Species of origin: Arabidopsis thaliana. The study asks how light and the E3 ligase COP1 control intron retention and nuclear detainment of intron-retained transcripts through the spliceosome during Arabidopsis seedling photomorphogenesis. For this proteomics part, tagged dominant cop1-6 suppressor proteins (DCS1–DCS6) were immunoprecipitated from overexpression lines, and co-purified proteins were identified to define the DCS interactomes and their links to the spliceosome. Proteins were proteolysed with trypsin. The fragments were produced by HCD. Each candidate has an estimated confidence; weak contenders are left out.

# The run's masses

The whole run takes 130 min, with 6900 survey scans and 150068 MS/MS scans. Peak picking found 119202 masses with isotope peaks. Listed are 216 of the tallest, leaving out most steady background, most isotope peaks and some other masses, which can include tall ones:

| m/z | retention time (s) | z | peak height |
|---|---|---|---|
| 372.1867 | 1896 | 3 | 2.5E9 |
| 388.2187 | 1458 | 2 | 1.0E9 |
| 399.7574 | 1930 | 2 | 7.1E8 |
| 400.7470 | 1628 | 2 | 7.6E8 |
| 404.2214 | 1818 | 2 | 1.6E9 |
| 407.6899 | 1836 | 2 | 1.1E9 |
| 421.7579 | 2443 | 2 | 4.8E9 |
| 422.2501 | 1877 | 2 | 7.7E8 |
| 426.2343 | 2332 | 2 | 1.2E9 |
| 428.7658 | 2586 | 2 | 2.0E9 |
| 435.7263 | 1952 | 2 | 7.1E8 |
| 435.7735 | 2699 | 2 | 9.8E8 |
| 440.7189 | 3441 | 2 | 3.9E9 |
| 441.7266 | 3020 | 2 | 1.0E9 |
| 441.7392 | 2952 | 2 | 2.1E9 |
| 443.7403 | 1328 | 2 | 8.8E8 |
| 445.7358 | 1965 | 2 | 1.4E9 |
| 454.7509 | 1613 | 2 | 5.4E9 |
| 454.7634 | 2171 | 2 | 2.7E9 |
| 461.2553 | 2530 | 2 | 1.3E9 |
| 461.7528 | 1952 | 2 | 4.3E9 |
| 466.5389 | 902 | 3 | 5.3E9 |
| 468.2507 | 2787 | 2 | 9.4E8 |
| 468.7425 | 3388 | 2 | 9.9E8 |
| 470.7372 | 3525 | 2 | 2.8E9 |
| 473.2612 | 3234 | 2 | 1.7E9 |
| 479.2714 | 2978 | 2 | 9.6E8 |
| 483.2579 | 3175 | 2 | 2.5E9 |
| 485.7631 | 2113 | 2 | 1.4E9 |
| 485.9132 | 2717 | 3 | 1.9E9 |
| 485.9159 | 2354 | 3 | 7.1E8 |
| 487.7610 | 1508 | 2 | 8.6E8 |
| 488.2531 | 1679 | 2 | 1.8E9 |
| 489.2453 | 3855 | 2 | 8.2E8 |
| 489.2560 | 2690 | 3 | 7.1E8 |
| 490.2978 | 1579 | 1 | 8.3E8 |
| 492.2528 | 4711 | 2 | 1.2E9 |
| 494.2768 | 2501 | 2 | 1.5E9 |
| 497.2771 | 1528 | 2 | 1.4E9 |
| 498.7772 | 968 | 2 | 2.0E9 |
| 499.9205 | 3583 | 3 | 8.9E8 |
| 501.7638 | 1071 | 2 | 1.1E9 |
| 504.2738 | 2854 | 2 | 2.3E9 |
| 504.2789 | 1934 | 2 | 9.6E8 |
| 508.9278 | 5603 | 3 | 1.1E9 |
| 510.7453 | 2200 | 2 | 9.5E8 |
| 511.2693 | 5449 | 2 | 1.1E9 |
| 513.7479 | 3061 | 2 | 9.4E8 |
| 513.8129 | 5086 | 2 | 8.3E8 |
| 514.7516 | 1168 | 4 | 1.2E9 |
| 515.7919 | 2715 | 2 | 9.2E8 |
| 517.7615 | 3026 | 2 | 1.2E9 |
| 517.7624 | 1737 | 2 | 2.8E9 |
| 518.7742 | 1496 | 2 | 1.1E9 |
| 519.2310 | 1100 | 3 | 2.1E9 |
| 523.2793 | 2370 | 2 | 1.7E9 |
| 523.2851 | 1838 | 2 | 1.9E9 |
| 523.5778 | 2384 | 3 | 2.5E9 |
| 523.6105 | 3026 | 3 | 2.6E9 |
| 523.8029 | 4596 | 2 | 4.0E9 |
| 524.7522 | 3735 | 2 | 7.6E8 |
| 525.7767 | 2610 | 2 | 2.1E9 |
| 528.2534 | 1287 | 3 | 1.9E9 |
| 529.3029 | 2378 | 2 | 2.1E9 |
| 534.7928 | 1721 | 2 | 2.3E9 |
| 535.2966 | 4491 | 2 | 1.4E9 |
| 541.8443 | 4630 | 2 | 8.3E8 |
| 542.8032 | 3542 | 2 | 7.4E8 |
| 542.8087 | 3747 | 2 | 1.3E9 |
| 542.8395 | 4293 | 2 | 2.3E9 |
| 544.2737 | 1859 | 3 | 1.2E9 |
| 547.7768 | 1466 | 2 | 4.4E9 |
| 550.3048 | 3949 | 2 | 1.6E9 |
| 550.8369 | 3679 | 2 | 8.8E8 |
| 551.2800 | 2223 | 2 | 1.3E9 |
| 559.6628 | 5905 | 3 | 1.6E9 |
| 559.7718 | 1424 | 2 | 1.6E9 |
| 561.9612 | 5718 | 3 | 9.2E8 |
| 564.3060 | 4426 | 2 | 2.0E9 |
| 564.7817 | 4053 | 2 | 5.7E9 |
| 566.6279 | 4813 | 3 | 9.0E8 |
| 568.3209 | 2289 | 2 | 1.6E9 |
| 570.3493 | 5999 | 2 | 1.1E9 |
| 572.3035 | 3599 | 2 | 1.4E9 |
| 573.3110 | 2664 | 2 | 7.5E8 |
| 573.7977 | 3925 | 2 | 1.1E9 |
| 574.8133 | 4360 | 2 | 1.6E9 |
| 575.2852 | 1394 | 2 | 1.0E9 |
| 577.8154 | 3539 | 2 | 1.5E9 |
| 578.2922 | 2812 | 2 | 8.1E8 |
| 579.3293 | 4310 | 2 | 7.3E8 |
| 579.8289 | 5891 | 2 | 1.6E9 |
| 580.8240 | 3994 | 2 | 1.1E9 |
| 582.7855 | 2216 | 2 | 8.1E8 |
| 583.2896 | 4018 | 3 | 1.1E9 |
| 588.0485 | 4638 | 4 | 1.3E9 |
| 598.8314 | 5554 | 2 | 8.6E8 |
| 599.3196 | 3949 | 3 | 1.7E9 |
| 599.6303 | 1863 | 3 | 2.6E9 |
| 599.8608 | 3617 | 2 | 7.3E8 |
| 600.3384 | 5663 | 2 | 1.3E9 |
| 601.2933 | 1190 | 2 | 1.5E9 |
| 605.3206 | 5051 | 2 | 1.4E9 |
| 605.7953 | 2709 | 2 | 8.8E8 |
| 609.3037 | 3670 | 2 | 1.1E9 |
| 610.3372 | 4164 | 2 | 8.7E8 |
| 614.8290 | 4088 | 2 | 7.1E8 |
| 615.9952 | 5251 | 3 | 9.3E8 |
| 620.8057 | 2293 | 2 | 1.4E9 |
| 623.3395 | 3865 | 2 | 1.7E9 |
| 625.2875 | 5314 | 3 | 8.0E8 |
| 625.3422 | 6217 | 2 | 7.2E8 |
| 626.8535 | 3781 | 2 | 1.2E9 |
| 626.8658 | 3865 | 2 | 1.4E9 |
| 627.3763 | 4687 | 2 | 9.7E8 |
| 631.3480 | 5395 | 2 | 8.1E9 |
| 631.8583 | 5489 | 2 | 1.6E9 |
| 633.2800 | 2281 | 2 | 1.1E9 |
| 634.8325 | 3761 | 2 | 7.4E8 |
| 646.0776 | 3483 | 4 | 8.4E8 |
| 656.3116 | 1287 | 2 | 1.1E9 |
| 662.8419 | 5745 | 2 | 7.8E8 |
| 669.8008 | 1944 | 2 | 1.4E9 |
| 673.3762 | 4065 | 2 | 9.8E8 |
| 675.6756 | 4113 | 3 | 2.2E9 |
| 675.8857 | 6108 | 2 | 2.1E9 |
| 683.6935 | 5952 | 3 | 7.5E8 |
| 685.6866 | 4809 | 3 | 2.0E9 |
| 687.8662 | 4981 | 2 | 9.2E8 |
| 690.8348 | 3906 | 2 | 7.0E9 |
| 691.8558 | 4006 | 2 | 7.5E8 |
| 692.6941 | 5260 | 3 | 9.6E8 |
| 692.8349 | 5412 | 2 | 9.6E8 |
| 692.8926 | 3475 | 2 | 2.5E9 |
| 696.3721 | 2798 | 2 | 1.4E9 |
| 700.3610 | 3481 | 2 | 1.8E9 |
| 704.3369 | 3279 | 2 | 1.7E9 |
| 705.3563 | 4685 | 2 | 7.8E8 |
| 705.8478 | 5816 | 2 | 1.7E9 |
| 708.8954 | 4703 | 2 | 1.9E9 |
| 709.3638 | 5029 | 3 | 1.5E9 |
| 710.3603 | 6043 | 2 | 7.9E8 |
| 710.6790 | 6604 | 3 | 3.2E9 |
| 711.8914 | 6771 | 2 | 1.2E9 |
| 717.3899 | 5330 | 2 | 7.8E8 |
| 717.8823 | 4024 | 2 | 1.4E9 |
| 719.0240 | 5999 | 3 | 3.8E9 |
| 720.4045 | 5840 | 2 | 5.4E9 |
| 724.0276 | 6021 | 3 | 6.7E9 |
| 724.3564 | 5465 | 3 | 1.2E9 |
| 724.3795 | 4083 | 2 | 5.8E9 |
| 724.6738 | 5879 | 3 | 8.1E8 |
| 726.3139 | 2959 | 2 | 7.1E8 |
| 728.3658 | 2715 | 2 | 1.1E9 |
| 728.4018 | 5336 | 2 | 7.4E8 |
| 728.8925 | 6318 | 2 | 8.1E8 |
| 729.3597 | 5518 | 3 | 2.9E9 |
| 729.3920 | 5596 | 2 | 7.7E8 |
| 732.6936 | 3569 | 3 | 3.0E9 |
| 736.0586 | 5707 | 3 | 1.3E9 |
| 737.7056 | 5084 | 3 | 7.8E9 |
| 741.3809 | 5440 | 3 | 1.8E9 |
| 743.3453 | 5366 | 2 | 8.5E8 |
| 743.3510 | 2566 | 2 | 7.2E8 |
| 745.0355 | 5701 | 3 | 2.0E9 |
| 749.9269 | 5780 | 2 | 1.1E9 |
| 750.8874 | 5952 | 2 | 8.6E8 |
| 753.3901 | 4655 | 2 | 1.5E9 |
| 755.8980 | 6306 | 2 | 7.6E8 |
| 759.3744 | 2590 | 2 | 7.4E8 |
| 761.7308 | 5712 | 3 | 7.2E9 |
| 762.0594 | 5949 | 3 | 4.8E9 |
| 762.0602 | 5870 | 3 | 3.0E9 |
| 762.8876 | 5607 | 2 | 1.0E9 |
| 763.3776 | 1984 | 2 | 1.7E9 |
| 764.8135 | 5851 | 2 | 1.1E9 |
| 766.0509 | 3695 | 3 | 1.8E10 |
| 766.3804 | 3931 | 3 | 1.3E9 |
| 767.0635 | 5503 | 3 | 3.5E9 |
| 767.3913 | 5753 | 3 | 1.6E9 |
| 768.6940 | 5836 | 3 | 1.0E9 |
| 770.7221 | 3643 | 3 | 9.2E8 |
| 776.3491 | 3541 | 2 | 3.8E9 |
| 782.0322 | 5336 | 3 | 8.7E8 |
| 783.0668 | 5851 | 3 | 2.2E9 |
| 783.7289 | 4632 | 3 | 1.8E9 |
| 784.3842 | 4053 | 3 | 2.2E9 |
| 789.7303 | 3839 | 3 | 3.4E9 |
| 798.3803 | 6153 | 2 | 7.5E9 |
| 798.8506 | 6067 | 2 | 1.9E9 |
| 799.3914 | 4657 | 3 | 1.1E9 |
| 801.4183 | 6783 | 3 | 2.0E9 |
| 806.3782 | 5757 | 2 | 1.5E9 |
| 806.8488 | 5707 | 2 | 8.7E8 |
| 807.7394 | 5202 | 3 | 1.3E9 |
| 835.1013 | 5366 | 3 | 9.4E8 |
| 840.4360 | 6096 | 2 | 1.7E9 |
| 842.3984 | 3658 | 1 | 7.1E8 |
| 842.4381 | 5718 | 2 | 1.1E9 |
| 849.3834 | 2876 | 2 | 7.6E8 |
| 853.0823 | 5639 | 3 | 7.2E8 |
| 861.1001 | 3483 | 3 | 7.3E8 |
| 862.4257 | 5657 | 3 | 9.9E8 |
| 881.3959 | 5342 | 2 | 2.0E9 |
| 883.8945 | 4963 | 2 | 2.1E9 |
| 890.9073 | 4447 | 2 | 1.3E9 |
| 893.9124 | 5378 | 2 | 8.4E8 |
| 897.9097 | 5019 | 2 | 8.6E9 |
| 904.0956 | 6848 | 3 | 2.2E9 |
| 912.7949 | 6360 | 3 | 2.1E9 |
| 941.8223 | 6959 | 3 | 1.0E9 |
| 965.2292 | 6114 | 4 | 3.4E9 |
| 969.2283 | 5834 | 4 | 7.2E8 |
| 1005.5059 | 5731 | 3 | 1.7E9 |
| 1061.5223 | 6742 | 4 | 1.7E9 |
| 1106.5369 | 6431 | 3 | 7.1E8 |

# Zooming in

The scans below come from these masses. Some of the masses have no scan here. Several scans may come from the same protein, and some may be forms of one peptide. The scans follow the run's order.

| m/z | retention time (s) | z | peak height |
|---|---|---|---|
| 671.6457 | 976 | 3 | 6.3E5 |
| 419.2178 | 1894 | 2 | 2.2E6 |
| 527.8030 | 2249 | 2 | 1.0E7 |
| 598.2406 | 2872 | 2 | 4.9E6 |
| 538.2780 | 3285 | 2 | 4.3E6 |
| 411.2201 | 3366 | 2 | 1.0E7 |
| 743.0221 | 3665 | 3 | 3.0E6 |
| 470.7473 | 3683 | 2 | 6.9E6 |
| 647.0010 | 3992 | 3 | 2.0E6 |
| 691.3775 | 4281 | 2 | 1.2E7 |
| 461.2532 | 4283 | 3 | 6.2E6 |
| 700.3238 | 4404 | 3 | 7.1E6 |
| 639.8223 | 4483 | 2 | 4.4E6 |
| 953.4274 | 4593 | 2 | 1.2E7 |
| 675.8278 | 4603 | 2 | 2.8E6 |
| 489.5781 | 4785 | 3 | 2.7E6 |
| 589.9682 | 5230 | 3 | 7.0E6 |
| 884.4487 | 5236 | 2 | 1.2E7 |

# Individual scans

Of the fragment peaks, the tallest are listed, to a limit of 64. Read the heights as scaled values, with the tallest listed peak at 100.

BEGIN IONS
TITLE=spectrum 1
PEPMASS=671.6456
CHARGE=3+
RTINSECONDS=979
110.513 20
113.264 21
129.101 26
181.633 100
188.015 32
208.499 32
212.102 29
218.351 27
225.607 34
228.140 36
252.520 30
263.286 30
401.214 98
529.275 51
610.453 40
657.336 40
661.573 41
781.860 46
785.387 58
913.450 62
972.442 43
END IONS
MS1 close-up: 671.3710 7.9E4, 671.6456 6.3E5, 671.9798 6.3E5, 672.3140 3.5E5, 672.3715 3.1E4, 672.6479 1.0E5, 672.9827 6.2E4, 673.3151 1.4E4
Top candidate: KLEEDDNQQQQQQPER
Certainty: 0.90
Annotation:
y3 401.214
y4 529.275
y5 657.336
y6 785.387
y7 913.450
b8 972.442

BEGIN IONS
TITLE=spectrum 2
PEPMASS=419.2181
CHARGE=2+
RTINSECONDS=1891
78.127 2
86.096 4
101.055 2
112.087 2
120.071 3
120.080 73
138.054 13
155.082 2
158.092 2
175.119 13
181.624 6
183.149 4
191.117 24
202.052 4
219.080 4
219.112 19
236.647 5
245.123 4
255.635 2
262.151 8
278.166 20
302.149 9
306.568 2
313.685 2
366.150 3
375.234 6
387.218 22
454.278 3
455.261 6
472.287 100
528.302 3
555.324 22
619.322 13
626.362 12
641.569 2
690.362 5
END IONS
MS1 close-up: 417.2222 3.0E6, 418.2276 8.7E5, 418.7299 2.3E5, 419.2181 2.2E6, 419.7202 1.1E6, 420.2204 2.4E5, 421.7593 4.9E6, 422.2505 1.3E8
Top candidate: FAM[Oxidation]PLSR
Certainty: 0.99
Annotation:
y1 175.119
y2 262.151
y3 375.234
y4 472.287
y4^2 236.647
y5 619.322
y6 690.362
b2 219.112
b3 366.150
y1-NH3 158.092
y2-NH3 245.123
y4-H2O 454.278
y4-NH3 455.261
y5-CH4SO 555.324
y6-CH4SO 626.362
b3-CH4SO 302.149
a2 191.117
precursor-CH4SO^2 387.218
AM[Oxidation] internal 219.080
Imm-L/I 86.096
Imm-R-NH3 112.087
Imm-F 120.080

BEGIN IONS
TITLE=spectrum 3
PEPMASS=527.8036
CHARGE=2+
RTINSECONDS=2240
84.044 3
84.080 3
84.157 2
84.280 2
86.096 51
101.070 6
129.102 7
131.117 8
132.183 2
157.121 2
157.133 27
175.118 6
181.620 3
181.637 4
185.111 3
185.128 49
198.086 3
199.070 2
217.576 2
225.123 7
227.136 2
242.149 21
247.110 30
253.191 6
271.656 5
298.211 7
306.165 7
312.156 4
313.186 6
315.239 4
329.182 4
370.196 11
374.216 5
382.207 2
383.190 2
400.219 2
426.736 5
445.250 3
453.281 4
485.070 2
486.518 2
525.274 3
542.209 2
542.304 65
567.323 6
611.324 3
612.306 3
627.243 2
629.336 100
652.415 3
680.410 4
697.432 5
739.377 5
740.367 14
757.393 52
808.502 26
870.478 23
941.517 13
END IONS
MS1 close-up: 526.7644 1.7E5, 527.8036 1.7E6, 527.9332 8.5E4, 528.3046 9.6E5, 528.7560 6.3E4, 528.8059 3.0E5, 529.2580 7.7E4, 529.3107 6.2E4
Top candidate: IALQSPAGAAR
Certainty: 0.99
Annotation:
y1 175.118
y4 374.216
y5 445.250
y6 542.304
y6^2 271.656
y7 629.336
y8 757.393
y9 870.478
y10 941.517
b2 185.128
b3 298.211
y6-NH3 525.274
y7-H2O 611.324
y7-NH3 612.306
y7-H2O^2 306.165
y8-H2O 739.377
y8-NH3 740.367
y8-H2O^2 370.196
y9-H2O^2 426.736
a2 157.133
LQ internal 242.149
ALQ internal 313.186
LQS internal 329.182
ALQS internal 400.219
Imm-Q-NH3 84.044
Imm-L/I 86.096
Imm-Q 101.070

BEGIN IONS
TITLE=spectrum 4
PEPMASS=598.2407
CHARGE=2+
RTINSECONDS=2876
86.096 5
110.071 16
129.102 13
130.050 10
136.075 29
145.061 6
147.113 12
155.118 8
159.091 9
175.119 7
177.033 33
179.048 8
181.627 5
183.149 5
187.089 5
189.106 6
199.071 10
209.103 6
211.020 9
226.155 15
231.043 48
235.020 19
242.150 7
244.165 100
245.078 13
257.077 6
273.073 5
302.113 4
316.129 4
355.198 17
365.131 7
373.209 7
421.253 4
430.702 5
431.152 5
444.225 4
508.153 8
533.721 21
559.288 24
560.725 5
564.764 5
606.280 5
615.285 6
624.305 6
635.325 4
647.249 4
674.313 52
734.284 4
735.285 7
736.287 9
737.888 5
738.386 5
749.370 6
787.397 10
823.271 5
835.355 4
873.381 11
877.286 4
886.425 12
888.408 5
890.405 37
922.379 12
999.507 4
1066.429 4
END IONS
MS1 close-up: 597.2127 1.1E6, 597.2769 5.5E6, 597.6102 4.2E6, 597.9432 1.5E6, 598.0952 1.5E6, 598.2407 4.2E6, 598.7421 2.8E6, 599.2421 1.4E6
Top candidate: none found

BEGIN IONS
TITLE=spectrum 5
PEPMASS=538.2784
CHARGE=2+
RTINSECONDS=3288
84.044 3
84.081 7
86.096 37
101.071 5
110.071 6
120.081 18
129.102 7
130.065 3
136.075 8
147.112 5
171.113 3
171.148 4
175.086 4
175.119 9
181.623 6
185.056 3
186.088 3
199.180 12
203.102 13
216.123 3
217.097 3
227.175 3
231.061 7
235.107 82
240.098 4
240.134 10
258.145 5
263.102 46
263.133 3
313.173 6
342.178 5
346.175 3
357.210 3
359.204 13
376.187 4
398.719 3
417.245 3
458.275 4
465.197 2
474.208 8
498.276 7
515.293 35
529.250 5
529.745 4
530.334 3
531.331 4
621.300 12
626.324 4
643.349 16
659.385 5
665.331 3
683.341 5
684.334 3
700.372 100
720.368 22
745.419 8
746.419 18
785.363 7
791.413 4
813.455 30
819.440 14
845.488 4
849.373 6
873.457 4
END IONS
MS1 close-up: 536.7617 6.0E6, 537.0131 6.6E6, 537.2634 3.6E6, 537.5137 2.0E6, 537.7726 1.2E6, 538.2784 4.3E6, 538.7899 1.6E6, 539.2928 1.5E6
Top candidate: DFLGQGVRPS
Certainty: 0.99
Annotation:
y2 203.102
y3 359.204
y4 458.275
y5 515.293
y5^2 258.145
y6 643.349
y7 700.372
y8 813.455
b2 263.102
b3 376.187
b8 873.457
y3-NH3 342.178
y6-NH3 626.324
y6-H2O^2 313.173
y7-NH3 683.341
y8-NH3^2 398.719
a2 235.107
LG internal 171.113
GQ internal 186.088
Imm-Q-NH3 84.044
Imm-L/I 86.096
Imm-Q 101.071
Imm-F 120.081

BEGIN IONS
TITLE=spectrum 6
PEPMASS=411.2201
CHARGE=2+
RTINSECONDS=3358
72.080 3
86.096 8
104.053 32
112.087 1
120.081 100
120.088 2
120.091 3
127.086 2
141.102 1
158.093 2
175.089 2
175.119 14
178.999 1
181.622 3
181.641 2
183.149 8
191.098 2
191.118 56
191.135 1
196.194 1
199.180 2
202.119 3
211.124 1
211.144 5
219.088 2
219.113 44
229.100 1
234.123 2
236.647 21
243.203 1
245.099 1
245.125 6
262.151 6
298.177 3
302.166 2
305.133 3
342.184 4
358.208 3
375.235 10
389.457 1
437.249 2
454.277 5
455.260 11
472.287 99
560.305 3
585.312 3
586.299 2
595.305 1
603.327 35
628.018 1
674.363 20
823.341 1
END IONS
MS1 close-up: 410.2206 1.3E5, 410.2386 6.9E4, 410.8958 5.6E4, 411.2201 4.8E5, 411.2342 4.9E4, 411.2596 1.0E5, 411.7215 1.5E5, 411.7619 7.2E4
Relative to scan 2, this peptide measures about 16.00 Da lighter. Shared peaks include that scan's b2, y1, y2, y3, y4 and y4^2. Shifted by that mass: scan 2's y5 to 603.327, y6 to 674.363.
Top candidate: FAMPLSR
Certainty: 0.99
Annotation:
y1 175.119
y2 262.151
y3 375.235
y4 472.287
y4^2 236.647
y5 603.327
y5^2 302.166
y6 674.363
b2 219.113
y1-NH3 158.093
y2-NH3 245.125
y3-NH3 358.208
y4-H2O 454.277
y4-NH3 455.260
y5-H2O 585.312
y5-NH3 586.299
a2 191.118
PL-CO internal 183.149
PL internal 211.144
MP internal 229.100
PLS internal 298.177
MPL internal 342.184
Imm-L/I 86.096
Imm-M 104.053
Imm-R-NH3 112.087
Imm-F 120.081

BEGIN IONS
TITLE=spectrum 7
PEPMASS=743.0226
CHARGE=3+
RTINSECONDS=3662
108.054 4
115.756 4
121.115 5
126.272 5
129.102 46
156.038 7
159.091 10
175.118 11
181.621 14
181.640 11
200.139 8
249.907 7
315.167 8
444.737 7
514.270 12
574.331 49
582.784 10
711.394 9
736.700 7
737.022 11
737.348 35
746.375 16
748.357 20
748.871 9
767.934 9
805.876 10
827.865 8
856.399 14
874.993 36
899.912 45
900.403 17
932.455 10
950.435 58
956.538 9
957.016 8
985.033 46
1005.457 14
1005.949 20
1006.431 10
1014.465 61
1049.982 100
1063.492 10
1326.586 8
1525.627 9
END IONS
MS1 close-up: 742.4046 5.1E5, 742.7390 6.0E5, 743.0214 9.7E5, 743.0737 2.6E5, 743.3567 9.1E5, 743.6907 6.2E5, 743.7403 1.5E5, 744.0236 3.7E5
Top candidate: KAQTSTDRFEMWGDGLQTR
Certainty: 0.99
Annotation:
y1 175.118
y5 574.331
y7 746.375
y8 932.455
y9 1063.492
y12^2 748.357
y13^2 805.876
y14^2 856.399
y15^2 899.912
y16^2 950.435
y17^2 1014.465
y18^2 1049.982
b2 200.139
b10^2 582.784
y17-H2O^2 1005.457
y17-NH3^2 1005.949
precursor-H2O^3 737.022
precursor-NH3^3 737.348
Imm-W 159.091

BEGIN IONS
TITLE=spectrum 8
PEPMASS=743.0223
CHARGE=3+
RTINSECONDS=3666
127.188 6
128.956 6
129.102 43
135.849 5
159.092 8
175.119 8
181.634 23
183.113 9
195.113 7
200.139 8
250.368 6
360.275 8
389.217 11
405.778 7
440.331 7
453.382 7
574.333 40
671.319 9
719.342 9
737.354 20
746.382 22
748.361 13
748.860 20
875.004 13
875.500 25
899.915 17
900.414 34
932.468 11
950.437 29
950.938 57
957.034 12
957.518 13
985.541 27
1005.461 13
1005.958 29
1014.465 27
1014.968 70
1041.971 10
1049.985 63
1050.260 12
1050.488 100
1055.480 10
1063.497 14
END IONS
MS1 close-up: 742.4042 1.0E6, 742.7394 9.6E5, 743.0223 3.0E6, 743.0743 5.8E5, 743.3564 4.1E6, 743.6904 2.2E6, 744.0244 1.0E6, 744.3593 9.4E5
Same precursor as scan 7 and at about the same time. Shared peaks include scan 7's y7, y8, y9, y12^2, y15^2, y16^2, y17^2 and y18^2.
Top candidate: KAQTSTDRFEMWGDGLQTR
Certainty: 0.99
Annotation:
y1 175.119
y5 574.333
y7 746.382
y8 932.468
y9 1063.497
y12^2 748.361
y15^2 899.915
y16^2 950.437
y17^2 1014.465
y18^2 1049.985
b2 200.139
y17-H2O^2 1005.461
y17-NH3^2 1005.958
b2-NH3 183.113
precursor-NH3^3 737.354
Imm-W 159.092
y12^2+i 748.860
y15^2+i 900.414
y16^2+i 950.938
y18^2+i 1050.488

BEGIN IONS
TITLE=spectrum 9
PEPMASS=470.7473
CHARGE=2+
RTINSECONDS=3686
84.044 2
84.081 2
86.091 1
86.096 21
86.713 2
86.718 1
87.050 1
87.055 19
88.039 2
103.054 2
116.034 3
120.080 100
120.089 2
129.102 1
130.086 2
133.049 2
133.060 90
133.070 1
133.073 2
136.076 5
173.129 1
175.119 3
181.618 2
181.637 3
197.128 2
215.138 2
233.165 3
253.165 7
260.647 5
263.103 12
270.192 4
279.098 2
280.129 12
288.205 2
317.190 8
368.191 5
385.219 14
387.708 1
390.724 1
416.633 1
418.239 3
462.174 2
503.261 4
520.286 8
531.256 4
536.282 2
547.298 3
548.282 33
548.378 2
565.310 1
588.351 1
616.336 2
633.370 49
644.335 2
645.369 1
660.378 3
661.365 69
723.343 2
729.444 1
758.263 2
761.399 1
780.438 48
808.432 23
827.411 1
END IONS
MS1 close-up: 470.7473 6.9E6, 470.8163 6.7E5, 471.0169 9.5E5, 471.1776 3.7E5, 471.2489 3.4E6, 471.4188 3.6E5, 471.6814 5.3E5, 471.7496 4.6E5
Top candidate: IRDYLFN
Certainty: 0.99
Annotation:
y1 133.060
y2 280.129
y6 827.411
b2 270.192
b3 385.219
b4 548.282
b5 661.365
b6 808.432
y1-NH3 116.034
y2-NH3 263.103
b2-NH3 253.165
b3-NH3 368.191
b4-NH3 531.256
b5-NH3 644.335
a4 520.286
a5 633.370
a6 780.438
DY internal 279.098
Imm-L/I 86.096
Imm-N 87.055
Imm-D 88.039
Imm-F 120.080
Imm-Y 136.076

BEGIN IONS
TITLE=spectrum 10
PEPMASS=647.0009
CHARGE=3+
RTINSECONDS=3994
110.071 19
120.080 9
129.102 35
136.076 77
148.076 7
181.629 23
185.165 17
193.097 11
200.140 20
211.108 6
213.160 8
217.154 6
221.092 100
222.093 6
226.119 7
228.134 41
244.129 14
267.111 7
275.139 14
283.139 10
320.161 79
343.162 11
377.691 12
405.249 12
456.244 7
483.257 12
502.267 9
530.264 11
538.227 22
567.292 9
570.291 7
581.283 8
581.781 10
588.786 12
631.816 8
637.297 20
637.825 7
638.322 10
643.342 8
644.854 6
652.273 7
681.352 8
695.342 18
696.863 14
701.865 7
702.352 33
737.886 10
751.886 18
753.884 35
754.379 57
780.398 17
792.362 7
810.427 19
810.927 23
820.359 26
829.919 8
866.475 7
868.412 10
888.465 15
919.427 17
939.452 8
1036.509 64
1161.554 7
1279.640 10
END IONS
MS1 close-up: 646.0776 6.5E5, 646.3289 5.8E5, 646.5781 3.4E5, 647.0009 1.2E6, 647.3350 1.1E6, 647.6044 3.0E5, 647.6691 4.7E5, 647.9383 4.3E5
Top candidate: YGVINLDKPANPSSHEVV
Certainty: 0.99
Annotation:
y2 217.154
y4 483.257
y5 570.291
y7 754.379
y7^2 377.691
y8 868.412
y9 939.452
y10 1036.509
y12 1279.640
y13^2 696.863
y14^2 753.884
y15^2 810.427
y17^2 888.465
b2 221.092
b3 320.161
b5-NH3 530.264
b6-NH3 643.342
a2 193.097
VI-CO internal 185.165
IN-CO internal 200.140
VI internal 213.160
IN internal 228.134
DK internal 244.129
HE internal 267.111
PAN internal 283.139
NLD internal 343.162
INLD internal 456.244
PSSHE internal 538.227
PSSHEV internal 637.297
Imm-H 110.071
Imm-Y 136.076
b2+i 222.093
y15^2+i 810.927

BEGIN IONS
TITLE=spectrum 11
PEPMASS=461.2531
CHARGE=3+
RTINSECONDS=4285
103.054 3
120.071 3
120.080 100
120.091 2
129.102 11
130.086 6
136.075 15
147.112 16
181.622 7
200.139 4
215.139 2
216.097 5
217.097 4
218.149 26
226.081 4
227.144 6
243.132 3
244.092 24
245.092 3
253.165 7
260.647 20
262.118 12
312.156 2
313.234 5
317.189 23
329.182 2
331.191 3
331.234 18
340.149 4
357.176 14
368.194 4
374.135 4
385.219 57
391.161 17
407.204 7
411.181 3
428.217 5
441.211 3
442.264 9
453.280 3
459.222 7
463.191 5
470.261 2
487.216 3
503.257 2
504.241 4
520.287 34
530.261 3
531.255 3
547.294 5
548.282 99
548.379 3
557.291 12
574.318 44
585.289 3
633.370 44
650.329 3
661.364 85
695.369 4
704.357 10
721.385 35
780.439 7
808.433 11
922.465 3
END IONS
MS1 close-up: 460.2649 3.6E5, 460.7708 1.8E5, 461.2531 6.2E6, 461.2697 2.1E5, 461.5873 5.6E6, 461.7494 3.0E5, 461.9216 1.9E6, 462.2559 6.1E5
Relative to scan 9, this peptide measures about 441.26 Da heavier. The peaks in common include scan 9's b3, b4, b5 and b6. Moved by the same mass: scan 9's y1 to 574.318 (y5 here), y2 to 721.385 (y6 here).
Top candidate: IRDYLFNELAK
Certainty: 0.99
Annotation:
y1 147.112
y2 218.149
y3 331.234
y5 574.318
y6 721.385
b3 385.219
b4 548.282
b5 661.364
b6 808.433
y1-H2O 129.102
y1-NH3 130.086
y2-H2O 200.139
y4-H2O 442.264
y5-NH3 557.291
y6-NH3 704.357
b2-NH3 253.165
b3-NH3 368.194
b4-NH3 531.255
a4 520.287
a5 633.370
a6 780.439
EL-CO internal 215.139
NE-CO internal 216.097
NE-H2O internal 226.081
EL internal 243.132
NE internal 244.092
FN internal 262.118
NEL internal 357.176
FNE internal 391.161
LFNE internal 504.241
Imm-F 120.080
Imm-Y 136.075

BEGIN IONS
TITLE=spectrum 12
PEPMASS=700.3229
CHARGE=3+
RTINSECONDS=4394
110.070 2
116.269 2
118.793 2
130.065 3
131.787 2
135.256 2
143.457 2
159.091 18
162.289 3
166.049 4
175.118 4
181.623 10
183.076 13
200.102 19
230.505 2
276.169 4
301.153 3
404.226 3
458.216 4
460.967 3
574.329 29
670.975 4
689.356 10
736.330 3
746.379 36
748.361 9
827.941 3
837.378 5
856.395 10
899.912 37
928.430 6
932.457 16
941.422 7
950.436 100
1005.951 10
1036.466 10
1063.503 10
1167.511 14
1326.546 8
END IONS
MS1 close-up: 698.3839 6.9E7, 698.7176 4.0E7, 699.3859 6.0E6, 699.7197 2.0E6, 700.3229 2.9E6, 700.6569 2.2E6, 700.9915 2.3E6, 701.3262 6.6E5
Relative to scan 8, the neutral mass is about 128.10 Da lighter. The peaks in common include that scan's y1, y5, y7, y8, y9, y12^2, y15^2 and y16^2.
Top candidate: AQTSTDRFEMWGDGLQTR
Certainty: 0.99
Annotation:
y1 175.118
y2 276.169
y3 404.226
y5 574.329
y6 689.356
y7 746.379
y8 932.457
y9 1063.503
y12^2 748.361
y14^2 856.395
y15^2 899.912
y16^2 950.436
b2 200.102
b3 301.153
b9 1036.466
b10 1167.511
y8-NH3^2 458.216
y16-H2O^2 941.422
y17-NH3^2 1005.951
b2-NH3 183.076
Imm-W 159.091

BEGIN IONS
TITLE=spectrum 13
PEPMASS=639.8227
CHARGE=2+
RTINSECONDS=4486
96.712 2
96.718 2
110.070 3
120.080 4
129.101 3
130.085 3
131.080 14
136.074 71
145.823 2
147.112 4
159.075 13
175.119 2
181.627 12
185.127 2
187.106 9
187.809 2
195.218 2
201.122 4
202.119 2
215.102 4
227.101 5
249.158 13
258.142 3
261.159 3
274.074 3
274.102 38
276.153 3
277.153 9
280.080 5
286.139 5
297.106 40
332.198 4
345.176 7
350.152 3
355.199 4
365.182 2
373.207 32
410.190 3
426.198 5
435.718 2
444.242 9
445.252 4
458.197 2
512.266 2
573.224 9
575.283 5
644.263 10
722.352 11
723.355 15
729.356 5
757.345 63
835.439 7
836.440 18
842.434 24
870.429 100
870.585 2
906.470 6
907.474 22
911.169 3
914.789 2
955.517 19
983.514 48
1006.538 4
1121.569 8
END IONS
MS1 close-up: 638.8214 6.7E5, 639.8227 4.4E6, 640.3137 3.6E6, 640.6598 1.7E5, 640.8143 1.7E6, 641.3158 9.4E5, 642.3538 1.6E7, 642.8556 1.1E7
Top candidate: SADVAIFMAPEK
Certainty: 0.99
Annotation:
y1 147.112
y2 276.153
y3 373.207
y4 444.242
y5 575.283
y6 722.352
y7 835.439
y8 906.470
b2 159.075
b3 274.102
y1-H2O 129.101
y1-NH3 130.085
y2-H2O 258.142
y3-H2O 355.199
b5-H2O 426.198
a2 131.080
ADV internal 286.139
AIF internal 332.198
FMA internal 350.152
Imm-F 120.080

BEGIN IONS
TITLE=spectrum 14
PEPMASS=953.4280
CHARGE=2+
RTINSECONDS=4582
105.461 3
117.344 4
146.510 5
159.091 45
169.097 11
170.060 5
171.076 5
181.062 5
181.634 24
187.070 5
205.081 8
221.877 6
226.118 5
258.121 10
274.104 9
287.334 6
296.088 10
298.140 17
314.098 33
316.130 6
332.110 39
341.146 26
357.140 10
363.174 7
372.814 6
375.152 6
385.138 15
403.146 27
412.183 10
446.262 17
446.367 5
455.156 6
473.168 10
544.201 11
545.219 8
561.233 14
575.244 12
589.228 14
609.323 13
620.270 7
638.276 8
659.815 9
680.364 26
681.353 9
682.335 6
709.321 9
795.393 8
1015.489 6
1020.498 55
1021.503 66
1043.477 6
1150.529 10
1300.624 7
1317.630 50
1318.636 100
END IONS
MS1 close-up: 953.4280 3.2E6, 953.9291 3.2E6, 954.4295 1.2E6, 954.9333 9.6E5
Top candidate: ESDAWPAEPQDAYGLEK
Certainty: 0.99
Annotation:
y4 446.262
y5 609.323
y6 680.364
y7 795.393
y9 1020.498
y12 1317.630
b3 332.110
b4 403.146
b5 589.228
y12-NH3 1300.624
b3-H2O 314.098
b4-H2O 385.138
a4 375.152
a5 561.233
PA internal 169.097
DA internal 187.070
PQ internal 226.118
SDA internal 274.104
PAE internal 298.140
PQD internal 341.146
PQDA internal 412.183
PQDAY internal 575.244
PAEPQD internal 638.276
Imm-W 159.091
y9+i 1021.503

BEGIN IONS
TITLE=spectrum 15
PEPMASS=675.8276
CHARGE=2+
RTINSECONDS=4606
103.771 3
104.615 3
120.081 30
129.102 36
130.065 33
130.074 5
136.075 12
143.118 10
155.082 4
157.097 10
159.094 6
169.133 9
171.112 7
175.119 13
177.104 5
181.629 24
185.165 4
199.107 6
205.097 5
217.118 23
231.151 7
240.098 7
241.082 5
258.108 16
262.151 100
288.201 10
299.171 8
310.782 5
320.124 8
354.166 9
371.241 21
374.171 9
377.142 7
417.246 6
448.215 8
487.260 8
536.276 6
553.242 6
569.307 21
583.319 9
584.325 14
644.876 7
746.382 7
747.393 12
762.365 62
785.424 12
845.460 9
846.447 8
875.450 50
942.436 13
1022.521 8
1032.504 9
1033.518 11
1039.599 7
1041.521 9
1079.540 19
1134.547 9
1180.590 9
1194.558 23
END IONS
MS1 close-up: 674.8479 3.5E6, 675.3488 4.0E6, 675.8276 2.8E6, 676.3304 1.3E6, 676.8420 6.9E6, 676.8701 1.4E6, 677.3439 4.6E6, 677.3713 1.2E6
Top candidate: GVDGFLSEEEIR
Certainty: 0.99
Annotation:
y1 175.119
y2 288.201
y3 417.246
y6 762.365
y7 875.450
y8 1022.521
y9 1079.540
y10 1194.558
b2 157.097
a2 129.102
DGF internal 320.124
Imm-F 120.081

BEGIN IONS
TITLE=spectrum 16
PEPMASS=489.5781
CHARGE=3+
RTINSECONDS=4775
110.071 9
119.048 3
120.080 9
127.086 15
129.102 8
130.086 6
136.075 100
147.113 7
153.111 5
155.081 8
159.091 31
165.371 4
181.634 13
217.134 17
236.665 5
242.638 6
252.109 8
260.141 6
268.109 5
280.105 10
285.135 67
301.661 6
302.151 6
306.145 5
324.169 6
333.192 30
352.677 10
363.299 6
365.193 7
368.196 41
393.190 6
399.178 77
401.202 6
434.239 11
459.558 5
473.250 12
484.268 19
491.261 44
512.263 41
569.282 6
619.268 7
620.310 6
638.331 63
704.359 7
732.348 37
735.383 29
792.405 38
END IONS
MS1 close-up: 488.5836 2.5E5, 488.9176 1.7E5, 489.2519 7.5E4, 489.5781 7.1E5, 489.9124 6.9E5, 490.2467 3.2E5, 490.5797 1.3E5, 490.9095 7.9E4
Top candidate: FHNIYGPFGTWK
Certainty: 0.99
Annotation:
y1 147.113
y2 333.192
y3 434.239
y4 491.261
y5 638.331
y6 735.383
y6^2 368.196
y7 792.405
b2 285.135
b3 399.178
b4 512.263
b6 732.348
y1-H2O 129.102
y1-NH3 130.086
y4-H2O 473.250
a4 484.268
GP-CO internal 127.086
GP internal 155.081
HN internal 252.109
GPF internal 302.151
FGT internal 306.145
HNI internal 365.193
Imm-H 110.071
Imm-F 120.080
Imm-Y 136.075
Imm-W 159.091

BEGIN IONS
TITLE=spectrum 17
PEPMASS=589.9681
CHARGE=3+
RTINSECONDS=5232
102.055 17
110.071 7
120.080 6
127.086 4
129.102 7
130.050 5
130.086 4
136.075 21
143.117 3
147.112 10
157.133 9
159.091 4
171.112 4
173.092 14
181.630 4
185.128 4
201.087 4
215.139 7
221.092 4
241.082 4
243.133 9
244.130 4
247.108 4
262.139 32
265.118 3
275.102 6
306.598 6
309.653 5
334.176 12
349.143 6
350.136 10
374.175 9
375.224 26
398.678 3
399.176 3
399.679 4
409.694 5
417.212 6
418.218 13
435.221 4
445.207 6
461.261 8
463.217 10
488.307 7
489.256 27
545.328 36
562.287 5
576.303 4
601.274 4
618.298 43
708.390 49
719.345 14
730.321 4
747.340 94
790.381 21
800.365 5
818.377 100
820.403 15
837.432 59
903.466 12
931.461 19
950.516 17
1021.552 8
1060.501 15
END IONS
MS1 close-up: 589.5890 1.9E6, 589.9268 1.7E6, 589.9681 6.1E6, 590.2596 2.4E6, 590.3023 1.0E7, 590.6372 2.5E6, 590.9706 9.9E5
Top candidate: RFNAEEAIEYGLIDK
Certainty: 0.99
Annotation:
y1 147.112
y2 262.139
y3 375.224
y4 488.307
y5 545.328
y6 708.390
y7 837.432
y8 950.516
y9 1021.552
b3 418.218
b4 489.256
b5 618.298
b5^2 309.653
b6 747.340
b6^2 374.175
b7 818.377
b7^2 409.694
b8 931.461
b9 1060.501
y1-H2O 129.102
y1-NH3 130.086
y2-H2O 244.130
y7-NH3 820.403
b5-NH3 601.274
b6-NH3 730.321
b7-H2O 800.365
a4 461.261
a6 719.345
a7 790.381
a8 903.466
GL-CO internal 143.117
AI-CO internal 157.133
GL internal 171.112
AE-CO internal 173.092
AI internal 185.128
AE internal 201.087
IE-CO internal 215.139
YG internal 221.092
IE internal 243.133
YGL internal 334.176
EYG internal 350.136
IEYG internal 463.217
Imm-E 102.055
Imm-F 120.080
Imm-Y 136.075

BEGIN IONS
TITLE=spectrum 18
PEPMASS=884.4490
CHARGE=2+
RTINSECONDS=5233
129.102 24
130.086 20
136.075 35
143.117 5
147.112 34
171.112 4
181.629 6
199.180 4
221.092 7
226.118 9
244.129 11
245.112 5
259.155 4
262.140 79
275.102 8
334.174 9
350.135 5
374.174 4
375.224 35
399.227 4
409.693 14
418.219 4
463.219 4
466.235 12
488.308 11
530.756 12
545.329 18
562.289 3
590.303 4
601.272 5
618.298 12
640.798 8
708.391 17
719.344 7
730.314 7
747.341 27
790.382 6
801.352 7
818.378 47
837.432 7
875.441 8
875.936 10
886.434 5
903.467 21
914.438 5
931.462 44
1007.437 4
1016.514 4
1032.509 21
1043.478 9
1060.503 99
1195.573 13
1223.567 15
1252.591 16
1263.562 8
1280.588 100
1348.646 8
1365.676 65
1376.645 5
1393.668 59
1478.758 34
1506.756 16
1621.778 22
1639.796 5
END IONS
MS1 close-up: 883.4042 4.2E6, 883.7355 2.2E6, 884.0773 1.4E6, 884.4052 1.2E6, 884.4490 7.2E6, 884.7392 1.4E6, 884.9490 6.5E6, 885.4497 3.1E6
Same neutral mass as scan 17, at another charge and at about the same time. Recurring here: that scan's b9, y1, y2, y3, y4, y5, y6 and y7.
Top candidate: RFNAEEAIEYGLIDK
Certainty: 0.99
Annotation:
y1 147.112
y2 262.140
y3 375.224
y4 488.308
y5 545.329
y6 708.391
y7 837.432
b3 418.219
b5 618.298
b6 747.341
b7 818.378
b7^2 409.693
b8 931.462
b8^2 466.235
b9 1060.503
b9^2 530.756
b10 1223.567
b11 1280.588
b11^2 640.798
b12 1393.668
b13 1506.756
b14 1621.778
y1-H2O 129.102
y1-NH3 130.086
y2-H2O 244.129
y2-NH3 245.112
b5-NH3 601.272
b6-NH3 730.314
b7-NH3 801.352
b8-NH3 914.438
b9-NH3 1043.478
b11-NH3 1263.562
b12-NH3 1376.645
a5 590.303
a6 719.344
a7 790.382
a8 903.467
a9 1032.509
a10 1195.573
a11 1252.591
a12 1365.676
a13 1478.758
precursor-H2O^2 875.441
precursor-NH3^2 875.936
GL-CO internal 143.117
GL internal 171.112
YG internal 221.092
YGL internal 334.174
EYG internal 350.135
IEYG internal 463.219
Imm-Y 136.075

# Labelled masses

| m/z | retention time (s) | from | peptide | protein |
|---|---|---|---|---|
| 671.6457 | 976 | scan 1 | KLEEDDNQQQQQQPER | CBP60C |
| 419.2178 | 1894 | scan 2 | FAM[Oxidation]PLSR | CLPR2 |
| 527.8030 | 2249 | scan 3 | IALQSPAGAAR | CLPR2 |
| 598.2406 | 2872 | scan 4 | unassigned | - |
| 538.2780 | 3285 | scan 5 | DFLGQGVRPS | BGLU22 |
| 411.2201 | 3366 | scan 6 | FAMPLSR | CLPR2 |
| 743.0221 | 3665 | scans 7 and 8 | KAQTSTDRFEMWGDGLQTR | At5g28840 |
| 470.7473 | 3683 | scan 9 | IRDYLFN | CLPR2 |
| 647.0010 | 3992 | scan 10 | YGVINLDKPANPSSHEVV | CBF5 |
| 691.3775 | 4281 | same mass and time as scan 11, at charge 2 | IRDYLFNELAK | CLPR2 |
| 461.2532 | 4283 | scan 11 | IRDYLFNELAK | CLPR2 |
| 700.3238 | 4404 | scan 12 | AQTSTDRFEMWGDGLQTR | At5g28840 |
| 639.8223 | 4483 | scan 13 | SADVAIFMAPEK | hypothetical protein (A0A384KMG1) |
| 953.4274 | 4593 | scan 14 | ESDAWPAEPQDAYGLEK | At5g28840 |
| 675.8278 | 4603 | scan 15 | GVDGFLSEEEIR | CBP60C |
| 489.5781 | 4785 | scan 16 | FHNIYGPFGTWK | At5g28840 |
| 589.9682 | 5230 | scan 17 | RFNAEEAIEYGLIDK | CLPR2 |
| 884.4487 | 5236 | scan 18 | RFNAEEAIEYGLIDK | CLPR2 |

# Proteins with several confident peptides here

- Scans 1 and 15: 2 peptides of Calmodulin-binding protein 60 C (CBP60C, C0SV51). These scans cover residues 17-32 and 515-526 of its 622 residues.
- Scans 2, 3, 6, 9, 11, 17 and 18: 5 peptides of ATP-dependent Clp protease proteolytic subunit-related protein 2, chloroplastic (CLPR2, Q9XJ36). These scans cover residues 183-200, 216-226 and 244-258 of its 279 residues.
- Scans 7, 8, 12, 14 and 16: 4 peptides of GDP-mannose 3,5-epimerase (At5g28840, Q93VR3). These scans cover residues 162-178, 201-212 and 225-243 of its 377 residues.